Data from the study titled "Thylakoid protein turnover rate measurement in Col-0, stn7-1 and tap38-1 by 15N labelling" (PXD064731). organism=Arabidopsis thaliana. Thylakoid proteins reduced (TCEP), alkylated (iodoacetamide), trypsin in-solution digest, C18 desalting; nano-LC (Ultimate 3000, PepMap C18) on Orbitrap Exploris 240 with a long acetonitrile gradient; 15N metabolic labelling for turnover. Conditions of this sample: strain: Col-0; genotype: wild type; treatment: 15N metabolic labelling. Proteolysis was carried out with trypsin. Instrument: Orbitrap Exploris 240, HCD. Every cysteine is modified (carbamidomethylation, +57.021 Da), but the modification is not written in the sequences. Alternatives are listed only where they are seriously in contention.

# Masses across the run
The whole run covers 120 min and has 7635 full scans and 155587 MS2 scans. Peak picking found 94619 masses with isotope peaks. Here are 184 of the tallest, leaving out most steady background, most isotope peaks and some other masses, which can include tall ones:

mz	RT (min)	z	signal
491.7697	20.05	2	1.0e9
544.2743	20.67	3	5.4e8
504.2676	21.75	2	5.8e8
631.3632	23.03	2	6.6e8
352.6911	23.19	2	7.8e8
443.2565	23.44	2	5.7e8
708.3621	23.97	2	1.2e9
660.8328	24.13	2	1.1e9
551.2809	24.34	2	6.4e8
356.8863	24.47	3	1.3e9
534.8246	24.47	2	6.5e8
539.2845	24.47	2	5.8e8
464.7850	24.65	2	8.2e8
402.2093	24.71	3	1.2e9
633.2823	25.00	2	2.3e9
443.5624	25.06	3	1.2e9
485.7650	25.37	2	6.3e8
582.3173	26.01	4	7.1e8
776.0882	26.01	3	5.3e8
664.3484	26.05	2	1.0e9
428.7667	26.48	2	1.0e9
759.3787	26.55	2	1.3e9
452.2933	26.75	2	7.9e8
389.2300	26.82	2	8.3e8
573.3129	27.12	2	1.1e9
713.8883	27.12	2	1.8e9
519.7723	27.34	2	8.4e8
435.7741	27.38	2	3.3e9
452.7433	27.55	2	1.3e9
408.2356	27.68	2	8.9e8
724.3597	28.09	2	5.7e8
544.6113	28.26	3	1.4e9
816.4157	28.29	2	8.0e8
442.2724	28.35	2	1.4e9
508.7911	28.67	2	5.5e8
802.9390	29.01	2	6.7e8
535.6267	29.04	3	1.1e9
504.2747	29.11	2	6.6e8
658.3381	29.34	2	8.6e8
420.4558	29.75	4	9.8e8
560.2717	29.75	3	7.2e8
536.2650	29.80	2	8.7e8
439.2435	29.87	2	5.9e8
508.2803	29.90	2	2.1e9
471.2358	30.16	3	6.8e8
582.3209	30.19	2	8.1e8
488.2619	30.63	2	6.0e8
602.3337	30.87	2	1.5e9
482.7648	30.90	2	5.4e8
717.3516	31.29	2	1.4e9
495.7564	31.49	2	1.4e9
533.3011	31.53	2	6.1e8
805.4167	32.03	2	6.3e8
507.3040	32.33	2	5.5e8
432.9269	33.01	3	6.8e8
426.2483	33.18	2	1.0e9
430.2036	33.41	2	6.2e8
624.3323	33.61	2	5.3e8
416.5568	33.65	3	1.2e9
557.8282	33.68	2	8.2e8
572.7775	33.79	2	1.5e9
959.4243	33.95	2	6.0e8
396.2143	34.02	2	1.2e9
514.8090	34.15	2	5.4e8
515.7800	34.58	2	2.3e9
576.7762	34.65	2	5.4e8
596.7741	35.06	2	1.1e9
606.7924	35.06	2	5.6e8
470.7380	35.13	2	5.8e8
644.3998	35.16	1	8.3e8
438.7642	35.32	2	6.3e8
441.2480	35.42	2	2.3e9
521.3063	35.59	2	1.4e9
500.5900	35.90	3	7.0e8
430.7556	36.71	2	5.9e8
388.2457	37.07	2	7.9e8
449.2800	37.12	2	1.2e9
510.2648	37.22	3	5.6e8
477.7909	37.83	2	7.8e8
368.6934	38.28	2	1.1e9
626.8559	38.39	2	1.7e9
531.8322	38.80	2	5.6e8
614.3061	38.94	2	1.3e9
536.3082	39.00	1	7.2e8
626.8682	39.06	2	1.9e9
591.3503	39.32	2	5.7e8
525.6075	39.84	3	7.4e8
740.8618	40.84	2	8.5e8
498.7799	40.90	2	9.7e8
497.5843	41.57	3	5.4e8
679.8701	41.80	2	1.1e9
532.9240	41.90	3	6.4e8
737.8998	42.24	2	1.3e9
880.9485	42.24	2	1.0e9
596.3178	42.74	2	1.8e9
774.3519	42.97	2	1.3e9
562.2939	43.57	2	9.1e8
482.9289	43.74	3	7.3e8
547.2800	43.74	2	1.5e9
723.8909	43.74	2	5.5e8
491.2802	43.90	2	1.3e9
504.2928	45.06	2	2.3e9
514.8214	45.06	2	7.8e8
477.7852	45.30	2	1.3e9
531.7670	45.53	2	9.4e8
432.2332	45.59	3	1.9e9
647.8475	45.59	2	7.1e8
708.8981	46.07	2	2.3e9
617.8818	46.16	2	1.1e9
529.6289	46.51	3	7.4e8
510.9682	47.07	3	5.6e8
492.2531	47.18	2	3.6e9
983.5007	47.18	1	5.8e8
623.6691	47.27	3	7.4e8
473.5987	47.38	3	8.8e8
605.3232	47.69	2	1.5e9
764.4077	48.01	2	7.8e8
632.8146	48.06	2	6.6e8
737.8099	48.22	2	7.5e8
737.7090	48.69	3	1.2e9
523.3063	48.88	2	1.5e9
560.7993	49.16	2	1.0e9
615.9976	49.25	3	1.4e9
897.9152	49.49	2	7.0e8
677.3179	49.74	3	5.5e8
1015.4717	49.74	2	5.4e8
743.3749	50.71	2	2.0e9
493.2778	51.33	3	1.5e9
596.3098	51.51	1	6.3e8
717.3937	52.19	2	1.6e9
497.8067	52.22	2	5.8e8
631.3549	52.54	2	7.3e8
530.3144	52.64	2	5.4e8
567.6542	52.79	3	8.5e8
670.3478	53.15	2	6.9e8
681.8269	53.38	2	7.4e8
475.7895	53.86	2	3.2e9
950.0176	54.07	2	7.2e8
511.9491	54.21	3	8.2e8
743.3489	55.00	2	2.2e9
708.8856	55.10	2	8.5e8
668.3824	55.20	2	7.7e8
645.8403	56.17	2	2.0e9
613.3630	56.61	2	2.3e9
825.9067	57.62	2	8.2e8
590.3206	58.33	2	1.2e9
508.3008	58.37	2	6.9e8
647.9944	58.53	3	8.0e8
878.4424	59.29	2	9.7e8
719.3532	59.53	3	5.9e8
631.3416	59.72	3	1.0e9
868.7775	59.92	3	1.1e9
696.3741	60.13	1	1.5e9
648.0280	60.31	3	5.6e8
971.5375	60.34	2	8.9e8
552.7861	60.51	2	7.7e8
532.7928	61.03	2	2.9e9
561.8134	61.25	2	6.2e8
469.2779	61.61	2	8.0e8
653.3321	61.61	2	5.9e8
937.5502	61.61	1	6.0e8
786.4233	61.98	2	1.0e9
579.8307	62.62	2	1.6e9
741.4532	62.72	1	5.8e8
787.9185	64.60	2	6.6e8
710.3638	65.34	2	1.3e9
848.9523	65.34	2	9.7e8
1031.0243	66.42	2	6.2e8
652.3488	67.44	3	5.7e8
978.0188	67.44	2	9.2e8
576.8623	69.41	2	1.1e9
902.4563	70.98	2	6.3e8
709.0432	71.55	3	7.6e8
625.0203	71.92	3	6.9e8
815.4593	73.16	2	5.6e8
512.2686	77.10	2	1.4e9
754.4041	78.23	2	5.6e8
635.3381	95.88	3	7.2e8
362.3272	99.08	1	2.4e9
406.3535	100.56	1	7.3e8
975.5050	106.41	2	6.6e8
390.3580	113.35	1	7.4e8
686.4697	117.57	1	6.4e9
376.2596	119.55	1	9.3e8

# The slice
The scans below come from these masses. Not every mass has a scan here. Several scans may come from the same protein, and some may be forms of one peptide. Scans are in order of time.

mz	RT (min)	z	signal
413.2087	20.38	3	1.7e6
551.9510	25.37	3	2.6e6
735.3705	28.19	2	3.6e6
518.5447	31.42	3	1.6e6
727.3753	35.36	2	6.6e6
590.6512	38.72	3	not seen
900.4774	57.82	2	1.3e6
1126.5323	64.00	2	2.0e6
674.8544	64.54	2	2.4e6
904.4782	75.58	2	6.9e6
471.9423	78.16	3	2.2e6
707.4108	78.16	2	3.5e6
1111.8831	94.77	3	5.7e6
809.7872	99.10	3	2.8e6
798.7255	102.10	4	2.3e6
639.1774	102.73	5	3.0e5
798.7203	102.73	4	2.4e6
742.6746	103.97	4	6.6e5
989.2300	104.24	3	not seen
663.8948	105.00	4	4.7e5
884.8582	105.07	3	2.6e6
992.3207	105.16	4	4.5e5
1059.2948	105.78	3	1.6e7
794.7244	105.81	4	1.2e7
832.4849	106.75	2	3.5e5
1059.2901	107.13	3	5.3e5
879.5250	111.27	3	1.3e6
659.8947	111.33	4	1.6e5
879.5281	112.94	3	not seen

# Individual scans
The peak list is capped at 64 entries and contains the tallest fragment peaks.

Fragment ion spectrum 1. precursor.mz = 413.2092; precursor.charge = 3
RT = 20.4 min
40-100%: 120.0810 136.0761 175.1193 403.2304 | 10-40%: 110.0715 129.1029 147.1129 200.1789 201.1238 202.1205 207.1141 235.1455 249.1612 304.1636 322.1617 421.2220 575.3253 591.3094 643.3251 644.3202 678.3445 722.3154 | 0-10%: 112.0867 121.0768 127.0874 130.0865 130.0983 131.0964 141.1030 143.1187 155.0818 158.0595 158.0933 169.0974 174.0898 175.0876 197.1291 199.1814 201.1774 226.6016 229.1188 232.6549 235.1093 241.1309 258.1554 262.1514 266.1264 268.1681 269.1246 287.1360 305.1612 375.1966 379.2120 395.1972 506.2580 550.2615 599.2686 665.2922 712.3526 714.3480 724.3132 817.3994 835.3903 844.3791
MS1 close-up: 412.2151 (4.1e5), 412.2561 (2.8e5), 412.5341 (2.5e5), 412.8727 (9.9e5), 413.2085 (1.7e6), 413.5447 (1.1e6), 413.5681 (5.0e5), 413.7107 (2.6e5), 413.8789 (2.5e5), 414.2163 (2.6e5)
Candidates:
1. TRYEDGLVER: 0.99
From: Beta-carotene isomerase D27-like C-terminal domain-containing protein (C24_LOCUS5358, A0A5S9WS17)
Ion assignments: 112.0867 [R-NH3 immonium], 136.0761 [Y immonium], 158.0933 [y1-NH3+], 175.1193 [y1+], 202.1205 [y3++], 241.1309 [b2-NH3+], 258.1554 [b2+], 287.1360 [y2-NH3+], 304.1636 [y2+], 403.2304 [y3+], 421.2220 [b3+], 550.2615 [b4+], 665.2922 [b5+], 722.3154 [b6+], 817.3994 [y7+], 835.3903 [b7+]

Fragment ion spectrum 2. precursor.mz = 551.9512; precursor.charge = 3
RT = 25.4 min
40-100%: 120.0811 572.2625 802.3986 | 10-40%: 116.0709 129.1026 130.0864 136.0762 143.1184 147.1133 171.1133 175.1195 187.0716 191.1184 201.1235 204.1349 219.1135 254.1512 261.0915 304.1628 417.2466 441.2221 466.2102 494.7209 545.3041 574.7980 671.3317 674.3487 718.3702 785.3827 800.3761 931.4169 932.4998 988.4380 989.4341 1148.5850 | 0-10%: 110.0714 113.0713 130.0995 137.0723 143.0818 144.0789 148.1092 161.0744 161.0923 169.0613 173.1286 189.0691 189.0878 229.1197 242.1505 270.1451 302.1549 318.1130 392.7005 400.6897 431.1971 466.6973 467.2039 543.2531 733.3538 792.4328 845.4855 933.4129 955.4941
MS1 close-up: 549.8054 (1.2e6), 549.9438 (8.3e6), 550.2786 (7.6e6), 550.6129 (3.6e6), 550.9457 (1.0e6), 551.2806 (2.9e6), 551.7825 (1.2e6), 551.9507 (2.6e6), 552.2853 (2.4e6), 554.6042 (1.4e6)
Candidates:
1. FASSLSESGEVKVEGK: 0.90
From: D-3-phosphoglycerate dehydrogenase 1, chloroplastic (PGDH1, O49485)
Ion assignments: 120.0811 [F immonium], 129.1026 [y1-H2O+], 130.0864 [y1-NH3+], 147.1133 [y1+], 191.1184 [a2+], 204.1349 [y2+], 219.1135 [b2+], 574.7980 [y11++], 718.3702 [y14++], 932.4998 [y9+], 1148.5850 [y11+]

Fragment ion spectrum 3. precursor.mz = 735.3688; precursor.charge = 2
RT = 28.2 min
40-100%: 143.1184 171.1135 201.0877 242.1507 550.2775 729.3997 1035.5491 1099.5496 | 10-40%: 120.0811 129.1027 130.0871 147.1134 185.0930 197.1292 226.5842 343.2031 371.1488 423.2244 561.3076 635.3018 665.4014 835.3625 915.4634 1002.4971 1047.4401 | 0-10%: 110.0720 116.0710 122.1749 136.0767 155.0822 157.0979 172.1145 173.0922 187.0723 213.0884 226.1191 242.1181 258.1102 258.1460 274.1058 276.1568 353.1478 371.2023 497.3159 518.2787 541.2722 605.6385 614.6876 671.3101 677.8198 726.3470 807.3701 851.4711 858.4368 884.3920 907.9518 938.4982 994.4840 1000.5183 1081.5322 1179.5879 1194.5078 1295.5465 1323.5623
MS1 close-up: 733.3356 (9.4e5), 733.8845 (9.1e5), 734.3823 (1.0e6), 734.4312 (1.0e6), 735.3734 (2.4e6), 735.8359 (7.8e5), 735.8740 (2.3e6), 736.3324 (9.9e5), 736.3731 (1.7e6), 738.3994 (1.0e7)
Candidates:
1. GIAEPSGEPAPM[Oxidation]GLK: 0.98
From: Beta-carotene isomerase D27-like C-terminal domain-containing protein (C24_LOCUS5358, A0A5S9WS17)
Ion assignments: 129.1027 [y1-H2O+], 130.0871 [y1-NH3+], 143.1184 [a2+], 147.1134 [y1+], 157.0979 [int. PS-CO], 171.1135 [b2+], 172.1145 [b2+ 13C], 173.0922 [int. AE-CO], 185.0930 [int. PS], 187.0723 [int. GE], 201.0877 [int. AE], 242.1507 [b3+], 274.1058 [int. SGE], 518.2787 [y11-CH4SO++], 541.2722 [y11-H2O++], 550.2775 [y11++], 561.3076 [y5+], 665.4014 [y7-CH4SO+], 729.3997 [y7+], 851.4711 [y9-CH4SO+], 858.4368 [y8+], 915.4634 [y9+], 938.4982 [y10-CH4SO+], 1002.4971 [y10+], 1035.5491 [y11-CH4SO+], 1081.5322 [y11-H2O+], 1099.5496 [y11+]

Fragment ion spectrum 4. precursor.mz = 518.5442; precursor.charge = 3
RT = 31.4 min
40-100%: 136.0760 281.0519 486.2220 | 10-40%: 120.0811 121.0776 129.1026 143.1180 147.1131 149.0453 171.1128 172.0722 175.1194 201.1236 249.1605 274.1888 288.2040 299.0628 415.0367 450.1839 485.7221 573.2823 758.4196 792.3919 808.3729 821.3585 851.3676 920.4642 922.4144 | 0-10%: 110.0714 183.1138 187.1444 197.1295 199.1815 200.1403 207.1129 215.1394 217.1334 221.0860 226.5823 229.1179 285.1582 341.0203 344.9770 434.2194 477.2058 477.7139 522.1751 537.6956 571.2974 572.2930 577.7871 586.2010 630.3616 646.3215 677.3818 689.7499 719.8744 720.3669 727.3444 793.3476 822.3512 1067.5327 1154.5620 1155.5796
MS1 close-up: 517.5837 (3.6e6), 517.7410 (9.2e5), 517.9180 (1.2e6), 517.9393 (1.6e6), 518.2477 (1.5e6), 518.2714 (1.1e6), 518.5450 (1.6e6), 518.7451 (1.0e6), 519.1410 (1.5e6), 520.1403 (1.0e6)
Candidates: no confident match

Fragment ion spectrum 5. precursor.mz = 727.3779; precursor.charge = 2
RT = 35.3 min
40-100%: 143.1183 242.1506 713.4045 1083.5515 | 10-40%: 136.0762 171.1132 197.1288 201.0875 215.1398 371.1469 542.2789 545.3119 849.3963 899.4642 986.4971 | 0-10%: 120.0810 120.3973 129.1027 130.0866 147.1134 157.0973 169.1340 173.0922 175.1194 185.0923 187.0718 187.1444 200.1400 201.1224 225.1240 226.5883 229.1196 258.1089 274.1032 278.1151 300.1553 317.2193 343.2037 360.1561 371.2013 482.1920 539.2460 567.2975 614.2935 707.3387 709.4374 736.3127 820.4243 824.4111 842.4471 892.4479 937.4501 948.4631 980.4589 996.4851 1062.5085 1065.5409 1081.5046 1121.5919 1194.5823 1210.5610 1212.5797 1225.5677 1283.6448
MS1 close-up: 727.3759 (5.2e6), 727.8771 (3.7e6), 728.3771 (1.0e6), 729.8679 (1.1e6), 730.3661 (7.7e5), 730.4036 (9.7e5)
Compared with scan 3, the neutral mass is about 15.98 Da lighter. Recurring here: that scan's b2+, b3+ and y1+. Moved by the same mass: scan 3's y7+ to 713.4045, y8+ to 842.4471, y9+ to 899.4642, y10+ to 986.4971, y11+ to 1083.5515.
Candidates:
1. GIAEPSGEPAPMGLK: 0.99
From: Beta-carotene isomerase D27-like C-terminal domain-containing protein (C24_LOCUS5358, A0A5S9WS17)
Ion assignments: 129.1027 [y1-H2O+], 130.0866 [y1-NH3+], 143.1183 [a2+], 147.1134 [y1+], 157.0973 [int. PS-CO], 171.1132 [b2+], 173.0922 [int. AE-CO], 185.0923 [int. PS], 187.0718 [int. GE], 201.0875 [int. AE], 242.1506 [b3+], 274.1032 [int. SGE], 317.2193 [y3+], 539.2460 [int. PSGEPA], 542.2789 [y11++], 545.3119 [y5+], 567.2975 [int. PAPMGL], 713.4045 [y7+], 842.4471 [y8+], 899.4642 [y9+], 986.4971 [y10+], 1065.5409 [y11-H2O+], 1083.5515 [y11+], 1194.5823 [y12-H2O+], 1283.6448 [y13+]

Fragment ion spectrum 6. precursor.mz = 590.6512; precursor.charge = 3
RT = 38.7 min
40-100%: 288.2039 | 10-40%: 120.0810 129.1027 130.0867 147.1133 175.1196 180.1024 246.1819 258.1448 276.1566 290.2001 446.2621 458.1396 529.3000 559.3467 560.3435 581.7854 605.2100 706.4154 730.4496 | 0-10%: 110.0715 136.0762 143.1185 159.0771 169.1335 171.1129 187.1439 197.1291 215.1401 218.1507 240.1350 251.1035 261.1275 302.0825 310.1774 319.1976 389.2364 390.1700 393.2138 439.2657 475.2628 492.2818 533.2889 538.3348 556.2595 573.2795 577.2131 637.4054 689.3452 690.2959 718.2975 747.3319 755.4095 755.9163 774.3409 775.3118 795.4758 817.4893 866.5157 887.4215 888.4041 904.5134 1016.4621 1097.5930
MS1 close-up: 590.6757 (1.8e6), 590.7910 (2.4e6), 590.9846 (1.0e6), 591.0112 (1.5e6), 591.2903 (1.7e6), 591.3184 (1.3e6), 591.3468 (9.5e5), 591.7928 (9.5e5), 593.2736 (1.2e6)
Candidates:
1. LM[Oxidation]ELLGPEKVDPADVK: 0.90
From: Probable zinc metalloprotease EGY1, chloroplastic (EGY1, Q949Y5)
Ion assignments: 129.1027 [y1-H2O+], 130.0867 [y1-NH3+], 147.1133 [y1+], 197.1291 [b2-CH4SO+], 246.1819 [y2+], 261.1275 [b2+], 390.1700 [b3+], 529.3000 [y5+], 706.4154 [b7-CH4SO+], 755.4095 [y14++], 755.9163 [y14++ 13C], 1097.5930 [y10+]

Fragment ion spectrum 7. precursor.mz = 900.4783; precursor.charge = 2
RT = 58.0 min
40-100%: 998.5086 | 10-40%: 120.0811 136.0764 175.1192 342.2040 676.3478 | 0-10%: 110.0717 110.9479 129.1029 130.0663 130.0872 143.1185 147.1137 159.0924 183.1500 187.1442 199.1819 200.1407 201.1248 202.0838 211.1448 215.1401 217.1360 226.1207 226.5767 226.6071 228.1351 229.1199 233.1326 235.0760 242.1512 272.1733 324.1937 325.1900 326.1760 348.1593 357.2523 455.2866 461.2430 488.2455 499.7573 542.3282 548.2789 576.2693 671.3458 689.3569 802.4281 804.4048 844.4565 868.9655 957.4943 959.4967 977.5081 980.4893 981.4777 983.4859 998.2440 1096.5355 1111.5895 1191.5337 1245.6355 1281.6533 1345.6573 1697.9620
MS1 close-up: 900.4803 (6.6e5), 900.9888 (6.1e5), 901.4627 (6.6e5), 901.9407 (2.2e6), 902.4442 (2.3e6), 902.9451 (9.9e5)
Candidates:
1. EVLLSM[Oxidation]LPPGAPEQFR: 0.99
From: Beta-carotene isomerase D27-like C-terminal domain-containing protein (C24_LOCUS5358, A0A5S9WS17)
Ion assignments: 120.0811 [F immonium], 175.1192 [y1+], 183.1500 [int. LP-CO], 201.1248 [a2+], 211.1448 [int. LP], 226.1207 [int. PGA], 229.1199 [b2+], 235.0760 [int. SM[Oxidation]], 324.1937 [b3-H2O+], 342.2040 [b3+], 348.1593 [int. LSM[Oxidation]], 455.2866 [b4+], 461.2430 [int. LLSM[Oxidation]], 499.7573 [y9++], 542.3282 [b5+], 671.3458 [b6-H2O+], 676.3478 [y5+], 689.3569 [b6+], 802.4281 [b7+], 804.4048 [y7+], 980.4893 [y9-H2O+], 981.4777 [y9-NH3+], 998.5086 [y9+], 1111.5895 [y10+], 1345.6573 [y12+]

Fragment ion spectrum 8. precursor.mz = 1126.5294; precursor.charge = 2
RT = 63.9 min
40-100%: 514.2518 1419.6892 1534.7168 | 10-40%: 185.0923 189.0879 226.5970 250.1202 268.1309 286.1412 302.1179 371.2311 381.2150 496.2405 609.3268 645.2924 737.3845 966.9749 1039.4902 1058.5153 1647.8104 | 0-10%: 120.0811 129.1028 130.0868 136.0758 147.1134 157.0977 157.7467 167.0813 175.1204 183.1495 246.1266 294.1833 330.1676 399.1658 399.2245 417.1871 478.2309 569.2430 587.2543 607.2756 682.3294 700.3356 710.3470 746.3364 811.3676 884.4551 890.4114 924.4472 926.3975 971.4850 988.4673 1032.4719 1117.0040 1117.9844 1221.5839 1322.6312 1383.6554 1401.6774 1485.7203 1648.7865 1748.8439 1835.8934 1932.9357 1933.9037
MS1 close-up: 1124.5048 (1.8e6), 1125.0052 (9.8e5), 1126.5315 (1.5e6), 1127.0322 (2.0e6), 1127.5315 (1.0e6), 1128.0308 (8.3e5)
Candidates:
1. TSMPSTIDPTYSSFQIDSFK: 0.99
From: Probable zinc metalloprotease EGY1, chloroplastic (EGY1, Q949Y5)
Ion assignments: 120.0811 [F immonium], 129.1028 [y1-H2O+], 130.0868 [y1-NH3+], 136.0758 [Y immonium], 147.1134 [y1+], 157.0977 [int. PS-CO], 167.0813 [int. PS-H2O], 185.0923 [int. PS], 189.0879 [b2+], 268.1309 [int. PST-H2O], 286.1412 [int. PST], 294.1833 [y2+], 302.1179 [b3-H2O+], 330.1676 [int. TID], 381.2150 [y3+], 399.1658 [b4-H2O+], 399.2245 [int. PSTI], 417.1871 [b4+], 478.2309 [y4-H2O+], 496.2405 [y4+], 514.2518 [int. PSTID], 587.2543 [b6-H2O+], 609.3268 [y5+], 700.3356 [b7-H2O+], 710.3470 [y12++], 737.3845 [y6+], 884.4551 [y7+], 966.9749 [y17++], 971.4850 [y8+], 1058.5153 [y9+], 1221.5839 [y10+], 1322.6312 [y11+], 1401.6774 [y12-H2O+], 1419.6892 [y12+], 1534.7168 [y13+], 1647.8104 [y14+], 1748.8439 [y15+], 1835.8934 [y16+], 1932.9357 [y17+]

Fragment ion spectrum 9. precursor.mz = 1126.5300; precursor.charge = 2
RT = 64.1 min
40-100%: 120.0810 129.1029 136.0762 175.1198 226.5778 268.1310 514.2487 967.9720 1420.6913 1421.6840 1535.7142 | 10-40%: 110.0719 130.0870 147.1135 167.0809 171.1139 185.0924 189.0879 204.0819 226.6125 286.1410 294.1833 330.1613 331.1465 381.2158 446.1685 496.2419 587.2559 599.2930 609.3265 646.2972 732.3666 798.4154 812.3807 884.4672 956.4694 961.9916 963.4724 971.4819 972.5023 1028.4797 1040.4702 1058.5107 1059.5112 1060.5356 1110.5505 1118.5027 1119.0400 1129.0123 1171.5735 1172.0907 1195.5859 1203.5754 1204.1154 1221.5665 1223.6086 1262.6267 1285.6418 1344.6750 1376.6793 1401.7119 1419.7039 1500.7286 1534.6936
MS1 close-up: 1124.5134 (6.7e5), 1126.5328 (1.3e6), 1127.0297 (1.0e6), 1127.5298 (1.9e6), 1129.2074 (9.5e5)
The same precursor as scan 8 and at about the same time. Shared peaks include scan 8's y4+, y5+, y7+, y8+, y9+, y10+, y12+ and y13+.
Candidates:
1. TSMPSTIDPTYSSFQIDSFK: 0.95
From: Probable zinc metalloprotease EGY1, chloroplastic (EGY1, Q949Y5)
Ion assignments: 120.0810 [F immonium], 129.1029 [y1-H2O+], 130.0870 [y1-NH3+], 136.0762 [Y immonium], 147.1135 [y1+], 189.0879 [b2+], 268.1310 [int. PST-H2O], 286.1410 [int. PST], 294.1833 [y2+], 381.2158 [y3+], 496.2419 [y4+], 587.2559 [b6-H2O+], 609.3265 [y5+], 884.4672 [y7+], 971.4819 [y8+], 1058.5107 [y9+], 1059.5112 [y9+ 13C], 1203.5754 [y10-H2O+], 1221.5665 [y10+], 1419.7039 [y12+], 1534.6936 [y13+]

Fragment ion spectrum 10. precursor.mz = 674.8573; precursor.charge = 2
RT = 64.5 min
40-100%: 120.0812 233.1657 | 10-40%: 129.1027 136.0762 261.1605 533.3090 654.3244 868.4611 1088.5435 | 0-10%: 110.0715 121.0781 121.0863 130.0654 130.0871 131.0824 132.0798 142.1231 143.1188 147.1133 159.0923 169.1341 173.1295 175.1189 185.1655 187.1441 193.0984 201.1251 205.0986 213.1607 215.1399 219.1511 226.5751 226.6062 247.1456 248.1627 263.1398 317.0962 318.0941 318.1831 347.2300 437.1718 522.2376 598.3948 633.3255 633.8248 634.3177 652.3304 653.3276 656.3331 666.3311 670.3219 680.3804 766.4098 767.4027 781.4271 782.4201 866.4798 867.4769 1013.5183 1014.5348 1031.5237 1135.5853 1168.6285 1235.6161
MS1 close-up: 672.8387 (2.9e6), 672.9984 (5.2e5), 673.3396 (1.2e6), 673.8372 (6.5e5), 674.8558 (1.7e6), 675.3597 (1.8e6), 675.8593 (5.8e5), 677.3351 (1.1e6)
Candidates:
1. LFGYSTFWVTK: 0.99
From: Probable zinc metalloprotease EGY1, chloroplastic (EGY1, Q949Y5)
Ion assignments: 120.0812 [F immonium], 121.0863 [F immonium 13C], 129.1027 [y1-H2O+], 130.0871 [y1-NH3+], 136.0762 [Y immonium], 147.1133 [y1+], 159.0923 [W immonium], 173.1295 [int. VT-CO], 201.1251 [int. VT], 205.0986 [int. FG], 233.1657 [a2+], 248.1627 [y2+], 261.1605 [b2+], 318.1831 [b3+], 347.2300 [y3+], 522.2376 [int. STFW], 533.3090 [y4+], 680.3804 [y5+], 781.4271 [y6+], 868.4611 [y7+], 1013.5183 [y8-H2O+], 1031.5237 [y8+], 1088.5435 [y9+], 1235.6161 [y10+]

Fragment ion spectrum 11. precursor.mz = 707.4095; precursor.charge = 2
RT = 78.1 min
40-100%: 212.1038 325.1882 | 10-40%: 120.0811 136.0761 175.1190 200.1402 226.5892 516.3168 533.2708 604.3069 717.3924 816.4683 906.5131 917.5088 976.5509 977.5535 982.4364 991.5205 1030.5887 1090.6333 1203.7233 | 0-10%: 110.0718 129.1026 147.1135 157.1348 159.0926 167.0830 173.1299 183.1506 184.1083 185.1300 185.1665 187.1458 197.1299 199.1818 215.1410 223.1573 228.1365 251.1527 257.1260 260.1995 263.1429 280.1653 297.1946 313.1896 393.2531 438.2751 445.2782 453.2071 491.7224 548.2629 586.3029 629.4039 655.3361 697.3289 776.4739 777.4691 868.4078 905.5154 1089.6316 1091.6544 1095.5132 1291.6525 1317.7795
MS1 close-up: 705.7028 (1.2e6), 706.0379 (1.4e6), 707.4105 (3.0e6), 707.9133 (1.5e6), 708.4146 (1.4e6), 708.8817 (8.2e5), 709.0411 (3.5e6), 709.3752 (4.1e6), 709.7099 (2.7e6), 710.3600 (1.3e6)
Candidates:
1. PNILAEFIAGQLK: 0.99
From: Small ribosomal subunit protein uS3c (rps3, P56798)
Ion assignments: 120.0811 [F immonium], 129.1026 [y1-H2O+], 147.1135 [y1+], 184.1083 [a2+], 212.1038 [b2+], 257.1260 [int. AGQ], 260.1995 [y2+], 297.1946 [a3+], 325.1882 [b3+], 438.2751 [b4+], 445.2782 [y4+], 516.3168 [y5+], 629.4039 [y6+], 776.4739 [y7+], 905.5154 [y8+], 976.5509 [y9+], 1089.6316 [y10+]

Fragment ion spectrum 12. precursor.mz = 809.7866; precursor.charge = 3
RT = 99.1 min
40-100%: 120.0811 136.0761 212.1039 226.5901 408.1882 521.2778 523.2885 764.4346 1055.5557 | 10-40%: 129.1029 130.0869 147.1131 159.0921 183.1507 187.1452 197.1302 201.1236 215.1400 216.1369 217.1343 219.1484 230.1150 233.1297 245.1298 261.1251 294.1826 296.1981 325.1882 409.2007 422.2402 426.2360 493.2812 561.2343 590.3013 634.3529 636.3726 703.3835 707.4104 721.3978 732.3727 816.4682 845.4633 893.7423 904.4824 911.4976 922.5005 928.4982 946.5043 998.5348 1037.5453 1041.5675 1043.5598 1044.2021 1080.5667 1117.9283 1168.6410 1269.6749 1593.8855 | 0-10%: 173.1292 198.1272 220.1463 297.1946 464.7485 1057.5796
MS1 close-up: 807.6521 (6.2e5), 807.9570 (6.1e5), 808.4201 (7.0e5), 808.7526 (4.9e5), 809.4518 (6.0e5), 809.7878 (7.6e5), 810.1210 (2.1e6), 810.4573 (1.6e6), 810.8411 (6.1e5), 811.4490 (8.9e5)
Candidates:
1. LSIPYFIPNITLGSFGAITQFK: 0.99
From: Probable zinc metalloprotease EGY1, chloroplastic (EGY1, Q949Y5)
Ion assignments: 120.0811 [F immonium], 129.1029 [y1-H2O+], 130.0869 [y1-NH3+], 136.0761 [Y immonium], 147.1131 [y1+], 173.1292 [a2+], 187.1452 [int. IT-CO], 197.1302 [int. IT-H2O], 201.1236 [b2+], 212.1039 [int. PN], 215.1400 [int. IT], 230.1150 [int. TQ], 233.1297 [int. PY-CO], 261.1251 [int. PY], 294.1826 [y2+], 296.1981 [b3-H2O+], 325.1882 [int. IPN], 422.2402 [y3+], 426.2360 [int. PNIT], 521.2778 [int. IPYF], 523.2885 [y4+], 636.3726 [y5+], 703.3835 [b6-H2O+], 707.4104 [y6+], 721.3978 [b6+], 732.3727 [int. PYFIPN], 764.4346 [y7+], 816.4682 [b7-H2O+], 845.4633 [y16-NH3++], 911.4976 [y8+], 998.5348 [y9+], 1037.5453 [y10-H2O+], 1055.5557 [y10+], 1057.5796 [y19++], 1168.6410 [y11+], 1269.6749 [y12+]

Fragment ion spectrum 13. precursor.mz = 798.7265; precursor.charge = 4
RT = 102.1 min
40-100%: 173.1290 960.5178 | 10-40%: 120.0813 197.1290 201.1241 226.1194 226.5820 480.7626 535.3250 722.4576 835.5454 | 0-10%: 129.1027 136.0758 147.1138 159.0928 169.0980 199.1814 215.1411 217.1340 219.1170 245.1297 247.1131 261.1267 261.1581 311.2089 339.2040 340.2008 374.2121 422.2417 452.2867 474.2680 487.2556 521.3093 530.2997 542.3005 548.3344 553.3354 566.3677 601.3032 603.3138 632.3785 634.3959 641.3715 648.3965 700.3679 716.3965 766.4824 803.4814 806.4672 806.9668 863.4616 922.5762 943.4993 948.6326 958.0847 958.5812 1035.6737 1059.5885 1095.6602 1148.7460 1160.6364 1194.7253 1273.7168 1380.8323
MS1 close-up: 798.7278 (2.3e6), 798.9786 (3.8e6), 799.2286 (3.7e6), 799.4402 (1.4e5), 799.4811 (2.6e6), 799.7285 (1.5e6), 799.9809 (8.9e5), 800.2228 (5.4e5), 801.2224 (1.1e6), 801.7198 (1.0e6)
Candidates:
1. TVPNKLLGVLLM[Oxidation]VSVPAGLLTVPFLENVNK: 0.99
From: Cytochrome b6-f complex subunit 4 (petD, P56774)
Ion assignments: 120.0813 [F immonium], 129.1027 [y1-H2O+], 147.1138 [y1+], 169.0980 [int. PA], 173.1290 [a2+], 197.1290 [int. VP], 201.1241 [b2+], 215.1411 [int. LT], 217.1340 [int. PF-CO], 219.1170 [int. M[Oxidation]V-CO], 226.1194 [int. PAG], 245.1297 [int. PF], 247.1131 [int. M[Oxidation]V], 261.1267 [int. LM[Oxidation]], 261.1581 [y2+], 339.2040 [int. PAGL], 340.2008 [int. PNK], 374.2121 [int. LLM[Oxidation]], 452.2867 [int. PAGLL], 474.2680 [y4+], 480.7626 [y8++], 487.2556 [int. PFLE], 530.2997 [y9++], 553.3354 [int. PAGLLT], 566.3677 [b11-NH3++], 601.3032 [int. PFLEN], 603.3138 [y5+], 648.3965 [b12++], 700.3679 [int. PFLENV], 716.3965 [y6+], 766.4824 [b7+], 806.4672 [y15++], 806.9668 [y15++ 13C], 863.4616 [y7+], 922.5762 [b9+], 943.4993 [y8-NH3+], 960.5178 [y8+], 1035.6737 [b10+], 1059.5885 [y9+], 1148.7460 [b11+], 1160.6364 [y10+], 1273.7168 [y11+]

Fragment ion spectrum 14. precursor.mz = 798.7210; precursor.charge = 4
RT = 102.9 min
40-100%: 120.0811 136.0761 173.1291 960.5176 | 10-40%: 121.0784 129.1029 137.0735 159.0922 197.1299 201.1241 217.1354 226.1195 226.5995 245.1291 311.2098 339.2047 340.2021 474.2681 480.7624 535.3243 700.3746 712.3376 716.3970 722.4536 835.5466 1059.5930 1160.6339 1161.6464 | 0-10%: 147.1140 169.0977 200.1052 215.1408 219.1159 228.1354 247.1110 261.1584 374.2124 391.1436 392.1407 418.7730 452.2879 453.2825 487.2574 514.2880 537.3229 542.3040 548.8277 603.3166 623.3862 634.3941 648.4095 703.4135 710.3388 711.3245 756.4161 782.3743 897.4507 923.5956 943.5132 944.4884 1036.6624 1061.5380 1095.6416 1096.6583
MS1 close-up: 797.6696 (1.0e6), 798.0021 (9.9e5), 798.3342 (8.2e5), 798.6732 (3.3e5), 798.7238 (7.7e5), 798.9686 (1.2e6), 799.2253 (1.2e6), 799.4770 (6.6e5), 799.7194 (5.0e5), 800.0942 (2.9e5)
Same precursor as scan 13. Recurring here: scan 13's y2+, y4+, y5+, y6+, y8+, y8++, y9+ and y10+.
Candidates:
1. TVPNKLLGVLLM[Oxidation]VSVPAGLLTVPFLENVNK: 0.90
From: Cytochrome b6-f complex subunit 4 (petD, P56774)
Ion assignments: 120.0811 [F immonium], 129.1029 [y1-H2O+], 147.1140 [y1+], 169.0977 [int. PA], 173.1291 [a2+], 197.1299 [int. VP], 201.1241 [b2+], 215.1408 [int. LT], 217.1354 [int. PF-CO], 219.1159 [int. M[Oxidation]V-CO], 226.1195 [int. PAG], 245.1291 [int. PF], 247.1110 [int. M[Oxidation]V], 261.1584 [y2+], 339.2047 [int. PAGL], 340.2021 [int. PNK], 374.2124 [int. LLM[Oxidation]], 452.2879 [int. PAGLL], 453.2825 [b9-NH3++], 474.2681 [y4+], 480.7624 [y8++], 487.2574 [int. PFLE], 603.3166 [y5+], 623.3862 [int. PNKLLG], 716.3970 [y6+], 960.5176 [y8+], 1059.5930 [y9+], 1160.6339 [y10+], 1161.6464 [y10+ 13C]

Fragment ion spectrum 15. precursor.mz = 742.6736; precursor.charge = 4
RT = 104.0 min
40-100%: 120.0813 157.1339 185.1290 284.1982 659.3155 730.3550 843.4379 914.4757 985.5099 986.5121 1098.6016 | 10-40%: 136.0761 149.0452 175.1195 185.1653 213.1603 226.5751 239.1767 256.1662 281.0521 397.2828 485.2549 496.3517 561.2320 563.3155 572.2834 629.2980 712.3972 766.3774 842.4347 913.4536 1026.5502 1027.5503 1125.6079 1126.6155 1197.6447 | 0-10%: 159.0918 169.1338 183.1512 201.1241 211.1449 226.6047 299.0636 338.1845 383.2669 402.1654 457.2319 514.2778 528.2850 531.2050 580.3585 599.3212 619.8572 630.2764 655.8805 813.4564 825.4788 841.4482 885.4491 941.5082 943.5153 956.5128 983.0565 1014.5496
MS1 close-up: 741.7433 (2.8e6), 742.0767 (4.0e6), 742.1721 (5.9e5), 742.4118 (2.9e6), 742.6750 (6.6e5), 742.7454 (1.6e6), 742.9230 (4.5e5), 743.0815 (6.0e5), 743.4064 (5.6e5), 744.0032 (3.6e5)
Candidates:
1. ISGAQLAAILPLAVVHTLGNLFTNM[Oxidation]SLGK with an M+2 precursor: 0.70
From: Phosphoenolpyruvate/phosphate translocator 1, chloroplastic (PPT1, Q8RXN3), if the peptide is right
Ion assignments: 120.0813 [F immonium], 201.1241 [b2+], 457.2319 [b5+], 712.3972 [b8+], 766.3774 [y7+], 825.4788 [b9+], 913.4536 [y8+], 1014.5496 [y19++]

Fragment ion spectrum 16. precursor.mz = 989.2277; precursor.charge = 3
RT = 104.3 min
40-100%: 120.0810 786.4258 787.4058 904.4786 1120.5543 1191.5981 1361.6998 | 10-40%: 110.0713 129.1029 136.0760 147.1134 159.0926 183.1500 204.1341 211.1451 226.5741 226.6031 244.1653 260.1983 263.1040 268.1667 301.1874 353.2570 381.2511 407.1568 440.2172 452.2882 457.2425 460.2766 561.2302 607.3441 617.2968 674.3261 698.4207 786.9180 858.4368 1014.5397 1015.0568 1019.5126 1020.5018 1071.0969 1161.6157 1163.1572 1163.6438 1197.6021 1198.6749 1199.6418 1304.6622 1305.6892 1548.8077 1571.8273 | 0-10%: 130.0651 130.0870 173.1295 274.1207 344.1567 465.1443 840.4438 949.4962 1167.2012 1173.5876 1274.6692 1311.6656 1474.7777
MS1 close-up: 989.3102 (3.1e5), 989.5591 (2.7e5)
Candidates:
1. ISGAQLAAILPLAVVHTLGNLFTNM[Oxidation]SLGK: 0.90
From: Phosphoenolpyruvate/phosphate translocator 1, chloroplastic (PPT1, Q8RXN3)
Ion assignments: 110.0713 [H immonium], 120.0810 [F immonium], 129.1029 [y1-H2O+], 130.0870 [y1-NH3+], 147.1134 [y1+], 173.1295 [a2+], 204.1341 [y2+], 440.2172 [b5-NH3+], 457.2425 [b5+], 1071.0969 [y20++], 1163.1572 [y22++], 1197.6021 [y11+], 1198.6749 [y23++]

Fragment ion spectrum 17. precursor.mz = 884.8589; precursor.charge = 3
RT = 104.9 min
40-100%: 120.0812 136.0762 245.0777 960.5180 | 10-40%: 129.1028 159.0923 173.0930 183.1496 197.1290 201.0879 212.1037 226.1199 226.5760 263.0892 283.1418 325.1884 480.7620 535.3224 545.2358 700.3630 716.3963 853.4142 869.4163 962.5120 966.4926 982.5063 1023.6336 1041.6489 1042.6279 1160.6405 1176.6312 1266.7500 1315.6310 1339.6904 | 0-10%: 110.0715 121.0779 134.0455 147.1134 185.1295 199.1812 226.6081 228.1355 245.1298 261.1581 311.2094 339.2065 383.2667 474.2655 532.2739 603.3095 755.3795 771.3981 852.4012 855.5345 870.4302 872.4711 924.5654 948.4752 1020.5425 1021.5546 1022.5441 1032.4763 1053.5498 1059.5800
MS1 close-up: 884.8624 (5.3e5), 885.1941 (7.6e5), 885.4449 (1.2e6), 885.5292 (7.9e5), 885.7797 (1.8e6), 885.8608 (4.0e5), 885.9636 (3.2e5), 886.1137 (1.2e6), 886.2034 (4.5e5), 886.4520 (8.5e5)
Against scan 14, this peptide measures about 539.30 Da lighter. The peaks in common include scan 14's y2+, y4+, y5+, y6+, y8+, y8++, y9+ and y10+.
Candidates:
1. LLGVLLM[Oxidation]VSVPAGLLTVPFLENVNK: 0.99
From: Cytochrome b6-f complex subunit 4 (petD, P56774)
Ion assignments: 120.0812 [F immonium], 129.1028 [y1-H2O+], 147.1134 [y1+], 199.1812 [a2+], 226.1199 [int. PAG], 261.1581 [y2+], 325.1884 [int. VPAG], 339.2065 [int. PAGL], 383.2667 [b4+], 474.2655 [y4+], 480.7620 [y8++], 603.3095 [y5+], 700.3630 [int. PFLENV], 716.3963 [y6+], 855.5345 [b8+], 924.5654 [b9-H2O+], 960.5180 [y8+], 1022.5441 [y19++], 1023.6336 [b10-H2O+], 1041.6489 [b10+], 1059.5800 [y9+], 1160.6405 [y10+], 1266.7500 [b13+]

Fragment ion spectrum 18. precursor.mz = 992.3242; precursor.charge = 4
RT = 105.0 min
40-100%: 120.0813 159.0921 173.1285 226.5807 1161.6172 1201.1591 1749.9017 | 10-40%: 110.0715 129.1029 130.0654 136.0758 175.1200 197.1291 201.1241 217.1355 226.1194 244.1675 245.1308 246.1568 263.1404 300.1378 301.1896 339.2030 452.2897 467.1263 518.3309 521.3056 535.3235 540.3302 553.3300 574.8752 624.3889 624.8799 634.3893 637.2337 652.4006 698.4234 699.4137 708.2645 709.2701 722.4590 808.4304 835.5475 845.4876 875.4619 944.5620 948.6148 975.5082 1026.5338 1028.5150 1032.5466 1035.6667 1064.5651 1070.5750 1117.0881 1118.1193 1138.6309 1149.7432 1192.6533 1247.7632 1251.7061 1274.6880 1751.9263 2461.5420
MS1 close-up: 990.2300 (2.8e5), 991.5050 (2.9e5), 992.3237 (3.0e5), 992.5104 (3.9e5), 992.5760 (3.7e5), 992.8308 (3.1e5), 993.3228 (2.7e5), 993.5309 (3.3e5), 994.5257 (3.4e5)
Candidates:
1. TVPNKLLGVLLMVSVPAGLLTVPFLENVNKFQNPFR with an M+1 precursor: 0.60
From: Cytochrome b6-f complex subunit 4 (petD, P56774), if the peptide is right
Ion assignments: 120.0813 [F immonium], 173.1285 [a2+], 175.1200 [y1+], 201.1241 [b2+], 226.1194 [int. PAG], 339.2030 [int. PAGL], 452.2897 [int. PAGLL], 518.3309 [b10++], 574.8752 [b11++], 875.4619 [y14++], 975.5082 [y16++], 1035.6667 [b10+], 1117.0881 [y19++], 1192.6533 [y21-NH3++], 1201.1591 [y21++], 1749.9017 [y14+]

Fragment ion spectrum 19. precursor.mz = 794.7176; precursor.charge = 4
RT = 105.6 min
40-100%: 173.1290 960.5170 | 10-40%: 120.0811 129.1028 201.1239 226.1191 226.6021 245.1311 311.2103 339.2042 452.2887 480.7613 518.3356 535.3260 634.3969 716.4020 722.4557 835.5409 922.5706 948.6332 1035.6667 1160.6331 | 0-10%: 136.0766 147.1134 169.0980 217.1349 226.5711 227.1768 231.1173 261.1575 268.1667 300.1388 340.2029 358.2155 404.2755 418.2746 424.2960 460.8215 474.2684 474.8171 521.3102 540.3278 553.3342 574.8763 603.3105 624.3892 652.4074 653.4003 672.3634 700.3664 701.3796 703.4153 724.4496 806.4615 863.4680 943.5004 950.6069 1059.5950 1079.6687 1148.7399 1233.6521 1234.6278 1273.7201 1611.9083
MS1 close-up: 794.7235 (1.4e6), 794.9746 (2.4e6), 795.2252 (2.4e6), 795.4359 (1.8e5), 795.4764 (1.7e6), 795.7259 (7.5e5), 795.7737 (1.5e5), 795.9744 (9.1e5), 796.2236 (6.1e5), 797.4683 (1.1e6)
Compared with scan 14, the neutral mass is about 16.01 Da lighter. Shared peaks include that scan's y2+, y4+, y5+, y6+, y8+, y8++, y9+ and y10+.
Candidates:
1. TVPNKLLGVLLMVSVPAGLLTVPFLENVNK: 0.99
From: Cytochrome b6-f complex subunit 4 (petD, P56774)
Ion assignments: 120.0811 [F immonium], 129.1028 [y1-H2O+], 147.1134 [y1+], 169.0980 [int. PA], 173.1290 [a2+], 201.1239 [b2+], 226.1191 [int. PAG], 227.1768 [int. LL], 231.1173 [int. MV], 245.1311 [int. LM], 261.1575 [y2+], 268.1667 [int. VPA], 339.2042 [int. PAGL], 358.2155 [int. LLM], 452.2887 [int. PAGLL], 474.2684 [y4+], 480.7613 [y8++], 518.3356 [b10++], 553.3342 [int. PAGLLT], 574.8763 [b11++], 603.3105 [y5+], 653.4003 [b6+], 700.3664 [int. PFLENV], 716.4020 [y6+], 724.4496 [b14-H2O++], 806.4615 [y15++], 863.4680 [y7+], 922.5706 [b9+], 943.5004 [y8-NH3+], 960.5170 [y8+], 1035.6667 [b10+], 1059.5950 [y9+], 1148.7399 [b11+], 1160.6331 [y10+], 1273.7201 [y11+], 1611.9083 [y15+]

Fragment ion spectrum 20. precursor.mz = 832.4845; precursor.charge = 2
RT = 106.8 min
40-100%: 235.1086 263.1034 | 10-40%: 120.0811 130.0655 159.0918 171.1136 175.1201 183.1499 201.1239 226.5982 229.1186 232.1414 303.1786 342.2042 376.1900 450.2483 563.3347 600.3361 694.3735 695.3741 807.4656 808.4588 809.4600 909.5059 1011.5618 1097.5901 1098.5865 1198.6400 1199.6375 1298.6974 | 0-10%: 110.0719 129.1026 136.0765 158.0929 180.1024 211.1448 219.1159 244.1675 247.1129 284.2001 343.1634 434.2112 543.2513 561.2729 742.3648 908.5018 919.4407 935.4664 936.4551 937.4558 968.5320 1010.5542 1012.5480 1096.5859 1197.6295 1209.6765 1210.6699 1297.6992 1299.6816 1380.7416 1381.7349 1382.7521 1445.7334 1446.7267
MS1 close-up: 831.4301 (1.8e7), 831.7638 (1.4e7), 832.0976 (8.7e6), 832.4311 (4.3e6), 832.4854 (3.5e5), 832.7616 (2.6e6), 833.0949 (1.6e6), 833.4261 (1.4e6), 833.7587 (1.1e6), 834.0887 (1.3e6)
Candidates:
1. IDLIQIIIYMGFPK: 0.90
From: Small ribosomal subunit protein uS3c (rps3, P56798)
Ion assignments: 120.0811 [F immonium], 129.1026 [y1-H2O+], 136.0765 [Y immonium], 201.1239 [a2+], 229.1186 [b2+], 244.1675 [y2+], 342.2042 [b3+], 742.3648 [y6+], 968.5320 [y8+], 1209.6765 [y10+], 1210.6699 [y10+ 13C]

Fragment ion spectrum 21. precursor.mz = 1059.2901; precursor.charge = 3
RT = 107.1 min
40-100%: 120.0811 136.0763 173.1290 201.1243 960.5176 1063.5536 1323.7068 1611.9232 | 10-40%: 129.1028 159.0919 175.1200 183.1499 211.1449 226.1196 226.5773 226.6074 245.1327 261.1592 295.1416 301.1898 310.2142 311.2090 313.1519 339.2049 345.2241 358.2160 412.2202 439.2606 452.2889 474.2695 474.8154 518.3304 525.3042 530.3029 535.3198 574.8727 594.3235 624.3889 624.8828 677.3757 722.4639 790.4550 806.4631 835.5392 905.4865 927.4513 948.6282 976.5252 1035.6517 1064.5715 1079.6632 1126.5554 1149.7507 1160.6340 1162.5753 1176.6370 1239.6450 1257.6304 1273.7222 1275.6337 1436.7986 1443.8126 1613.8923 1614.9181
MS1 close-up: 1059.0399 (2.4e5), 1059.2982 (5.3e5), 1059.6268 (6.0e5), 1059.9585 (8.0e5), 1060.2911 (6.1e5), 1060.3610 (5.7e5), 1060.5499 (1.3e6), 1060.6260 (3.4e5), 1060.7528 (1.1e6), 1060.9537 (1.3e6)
Same neutral mass as scan 19, in a different charge state, but 2 min later. Shared peaks include that scan's b11++, y2+, y4+, y8+, y10+, y11+, y15+ and y15++.
Candidates:
1. TVPNKLLGVLLMVSVPAGLLTVPFLENVNK: 0.85
From: Cytochrome b6-f complex subunit 4 (petD, P56774)
Ion assignments: 120.0811 [F immonium], 129.1028 [y1-H2O+], 173.1290 [a2+], 201.1243 [b2+], 226.1196 [int. PAG], 261.1592 [y2+], 339.2049 [int. PAGL], 358.2160 [int. LLM], 412.2202 [b4+], 452.2889 [int. PAGLL], 474.2695 [y4+], 518.3304 [b10++], 530.3029 [y9++], 574.8727 [b11++], 806.4631 [y15++], 960.5176 [y8+], 1035.6517 [b10+], 1160.6340 [y10+], 1273.7222 [y11+], 1443.8126 [y13+], 1611.9232 [y15+]

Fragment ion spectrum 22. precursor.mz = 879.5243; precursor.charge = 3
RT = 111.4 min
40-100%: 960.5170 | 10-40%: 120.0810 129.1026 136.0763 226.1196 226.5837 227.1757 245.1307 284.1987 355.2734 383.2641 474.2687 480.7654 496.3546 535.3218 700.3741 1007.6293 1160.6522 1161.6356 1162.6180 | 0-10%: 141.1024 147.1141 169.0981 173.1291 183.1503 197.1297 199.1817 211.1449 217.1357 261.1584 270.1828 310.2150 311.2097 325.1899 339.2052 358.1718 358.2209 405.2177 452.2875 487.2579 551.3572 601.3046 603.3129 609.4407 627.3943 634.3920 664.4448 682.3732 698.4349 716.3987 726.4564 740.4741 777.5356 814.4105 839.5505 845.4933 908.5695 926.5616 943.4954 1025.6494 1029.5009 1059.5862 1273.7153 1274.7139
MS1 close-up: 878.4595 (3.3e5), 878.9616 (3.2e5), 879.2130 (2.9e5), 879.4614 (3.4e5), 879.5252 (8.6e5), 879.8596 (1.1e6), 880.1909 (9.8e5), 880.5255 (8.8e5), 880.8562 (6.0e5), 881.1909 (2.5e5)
Against scan 17, the neutral mass is about 16.00 Da lighter. Shared peaks include that scan's y2+, y4+, y5+, y6+, y8+, y8++, y9+ and y10+. Shifted by that mass: that scan's b10+ to 1025.6494.
Candidates:
1. LLGVLLMVSVPAGLLTVPFLENVNK: 0.99
From: Cytochrome b6-f complex subunit 4 (petD, P56774)
Ion assignments: 120.0810 [F immonium], 129.1026 [y1-H2O+], 141.1024 [int. PA-CO], 147.1141 [y1+], 169.0981 [int. PA], 197.1297 [int. VP], 199.1817 [a2+], 217.1357 [int. PF-CO], 226.1196 [int. PAG], 227.1757 [b2+], 245.1307 [int. PF], 261.1584 [y2+], 270.1828 [int. LGV], 284.1987 [b3+], 325.1899 [int. VPAG], 339.2052 [int. PAGL], 355.2734 [a4+], 358.2209 [int. LLM], 383.2641 [b4+], 452.2875 [int. PAGLL], 474.2687 [y4+], 480.7654 [y8++], 487.2579 [int. PFLE], 496.3546 [b5+], 601.3046 [int. PFLEN], 603.3129 [y5+], 609.4407 [b6+], 700.3741 [int. PFLENV], 716.3987 [y6+], 740.4741 [b7+], 839.5505 [b8+], 908.5695 [b9-H2O+], 926.5616 [b9+], 943.4954 [y8-NH3+], 960.5170 [y8+], 1007.6293 [b10-H2O+], 1025.6494 [b10+], 1059.5862 [y9+], 1160.6522 [y10+], 1273.7153 [y11+], 1274.7139 [y11+ 13C]

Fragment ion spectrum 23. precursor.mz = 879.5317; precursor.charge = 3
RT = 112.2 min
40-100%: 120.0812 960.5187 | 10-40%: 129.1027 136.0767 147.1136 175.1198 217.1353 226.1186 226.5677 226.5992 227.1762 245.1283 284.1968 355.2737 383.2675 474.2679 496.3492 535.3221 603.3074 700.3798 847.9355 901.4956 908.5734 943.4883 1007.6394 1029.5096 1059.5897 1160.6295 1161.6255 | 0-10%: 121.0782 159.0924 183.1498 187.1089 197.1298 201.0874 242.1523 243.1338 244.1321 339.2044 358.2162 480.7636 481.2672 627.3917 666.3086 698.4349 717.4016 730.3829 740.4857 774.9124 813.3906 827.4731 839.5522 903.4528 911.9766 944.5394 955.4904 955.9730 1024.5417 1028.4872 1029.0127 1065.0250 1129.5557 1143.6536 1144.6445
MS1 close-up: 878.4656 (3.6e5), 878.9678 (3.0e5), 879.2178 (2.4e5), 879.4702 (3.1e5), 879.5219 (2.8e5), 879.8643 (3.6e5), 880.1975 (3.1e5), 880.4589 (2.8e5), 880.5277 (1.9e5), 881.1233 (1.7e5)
Same precursor as scan 22. Recurring here: that scan's b8+, y1+, y4+, y5+, y8+, y8++, y9+ and y10+.
Candidates:
1. LLGVLLMVSVPAGLLTVPFLENVNK: 0.99
From: Cytochrome b6-f complex subunit 4 (petD, P56774)
Ion assignments: 120.0812 [F immonium], 129.1027 [y1-H2O+], 147.1136 [y1+], 187.1089 [int. VS], 197.1298 [int. VP], 217.1353 [int. PF-CO], 226.1186 [int. PAG], 227.1762 [b2+], 242.1523 [int. AGL], 243.1338 [int. LE], 244.1321 [y2-NH3+], 245.1283 [int. PF], 284.1968 [b3+], 339.2044 [int. PAGL], 355.2737 [a4+], 358.2162 [int. LLM], 383.2675 [b4+], 474.2679 [y4+], 480.7636 [y8++], 481.2672 [y8++ 13C], 496.3492 [b5+], 603.3074 [y5+], 740.4857 [b7+], 839.5522 [b8+], 908.5734 [b9-H2O+], 943.4883 [y8-NH3+], 960.5187 [y8+], 1007.6394 [b10-H2O+], 1059.5897 [y9+], 1160.6295 [y10+]

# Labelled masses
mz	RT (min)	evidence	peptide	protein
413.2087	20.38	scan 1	TRYEDGLVER	Beta-carotene isomerase D27-like C-terminal domain-containing protein (A0A5S9WS17)
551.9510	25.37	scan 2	FASSLSESGEVKVEGK	PGDH1
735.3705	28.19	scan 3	GIAEPSGEPAPM[Oxidation]GLK	Beta-carotene isomerase D27-like C-terminal domain-containing protein (A0A5S9WS17)
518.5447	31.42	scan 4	unknown	-
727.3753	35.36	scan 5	GIAEPSGEPAPMGLK	Beta-carotene isomerase D27-like C-terminal domain-containing protein (A0A5S9WS17)
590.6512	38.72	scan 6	LM[Oxidation]ELLGPEKVDPADVK	EGY1
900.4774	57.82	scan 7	EVLLSM[Oxidation]LPPGAPEQFR	Beta-carotene isomerase D27-like C-terminal domain-containing protein (A0A5S9WS17)
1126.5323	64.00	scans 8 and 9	TSMPSTIDPTYSSFQIDSFK	EGY1
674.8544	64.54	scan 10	LFGYSTFWVTK	EGY1
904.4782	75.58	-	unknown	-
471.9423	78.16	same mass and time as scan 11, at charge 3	PNILAEFIAGQLK	rps3
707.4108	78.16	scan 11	PNILAEFIAGQLK	rps3
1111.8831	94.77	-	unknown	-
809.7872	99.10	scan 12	LSIPYFIPNITLGSFGAITQFK	EGY1
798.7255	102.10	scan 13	TVPNKLLGVLLM[Oxidation]VSVPAGLLTVPFLENVNK	petD
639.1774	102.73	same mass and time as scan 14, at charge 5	TVPNKLLGVLLM[Oxidation]VSVPAGLLTVPFLENVNK	petD
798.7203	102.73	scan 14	TVPNKLLGVLLM[Oxidation]VSVPAGLLTVPFLENVNK	petD
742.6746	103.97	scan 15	ISGAQLAAILPLAVVHTLGNLFTNM[Oxidation]SLGK with an M+2 precursor (uncertain)	PPT1, if the peptide is right
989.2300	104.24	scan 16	ISGAQLAAILPLAVVHTLGNLFTNM[Oxidation]SLGK	PPT1
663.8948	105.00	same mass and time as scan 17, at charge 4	LLGVLLM[Oxidation]VSVPAGLLTVPFLENVNK	petD
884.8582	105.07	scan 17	LLGVLLM[Oxidation]VSVPAGLLTVPFLENVNK	petD
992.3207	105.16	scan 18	TVPNKLLGVLLMVSVPAGLLTVPFLENVNKFQNPFR with an M+1 precursor (uncertain)	petD, if the peptide is right
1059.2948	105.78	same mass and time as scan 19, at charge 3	TVPNKLLGVLLMVSVPAGLLTVPFLENVNK	petD
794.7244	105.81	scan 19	TVPNKLLGVLLMVSVPAGLLTVPFLENVNK	petD
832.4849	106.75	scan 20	IDLIQIIIYMGFPK	rps3
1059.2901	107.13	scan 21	TVPNKLLGVLLMVSVPAGLLTVPFLENVNK	petD
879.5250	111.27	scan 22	LLGVLLMVSVPAGLLTVPFLENVNK	petD
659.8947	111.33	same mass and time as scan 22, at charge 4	LLGVLLMVSVPAGLLTVPFLENVNK	petD
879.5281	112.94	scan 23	LLGVLLMVSVPAGLLTVPFLENVNK	petD

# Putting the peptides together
- Scans 1, 3, 5 and 7: 3 peptides of Beta-carotene isomerase D27-like C-terminal domain-containing protein (C24_LOCUS5358, A0A5S9WS17). These scans cover residues 22-46 and 102-117 of its 250 residues.
- Scans 6, 8, 9, 10 and 12: 4 peptides of Probable zinc metalloprotease EGY1, chloroplastic (EGY1, Q949Y5). These scans cover residues 110-145, 151-161 and 326-347 of its 548 residues.
- Scans 11 and 20: 2 peptides of Small ribosomal subunit protein uS3c (rps3, P56798). These scans cover residues 69-82 and 124-136 of its 218 residues.
- Scans 13, 14, 17, 19, 21, 22 and 23: 2 peptides of Cytochrome b6-f complex subunit 4 (petD, P56774). These scans cover residues 90-119 of its 160 residues. Scan 18 may belong here too.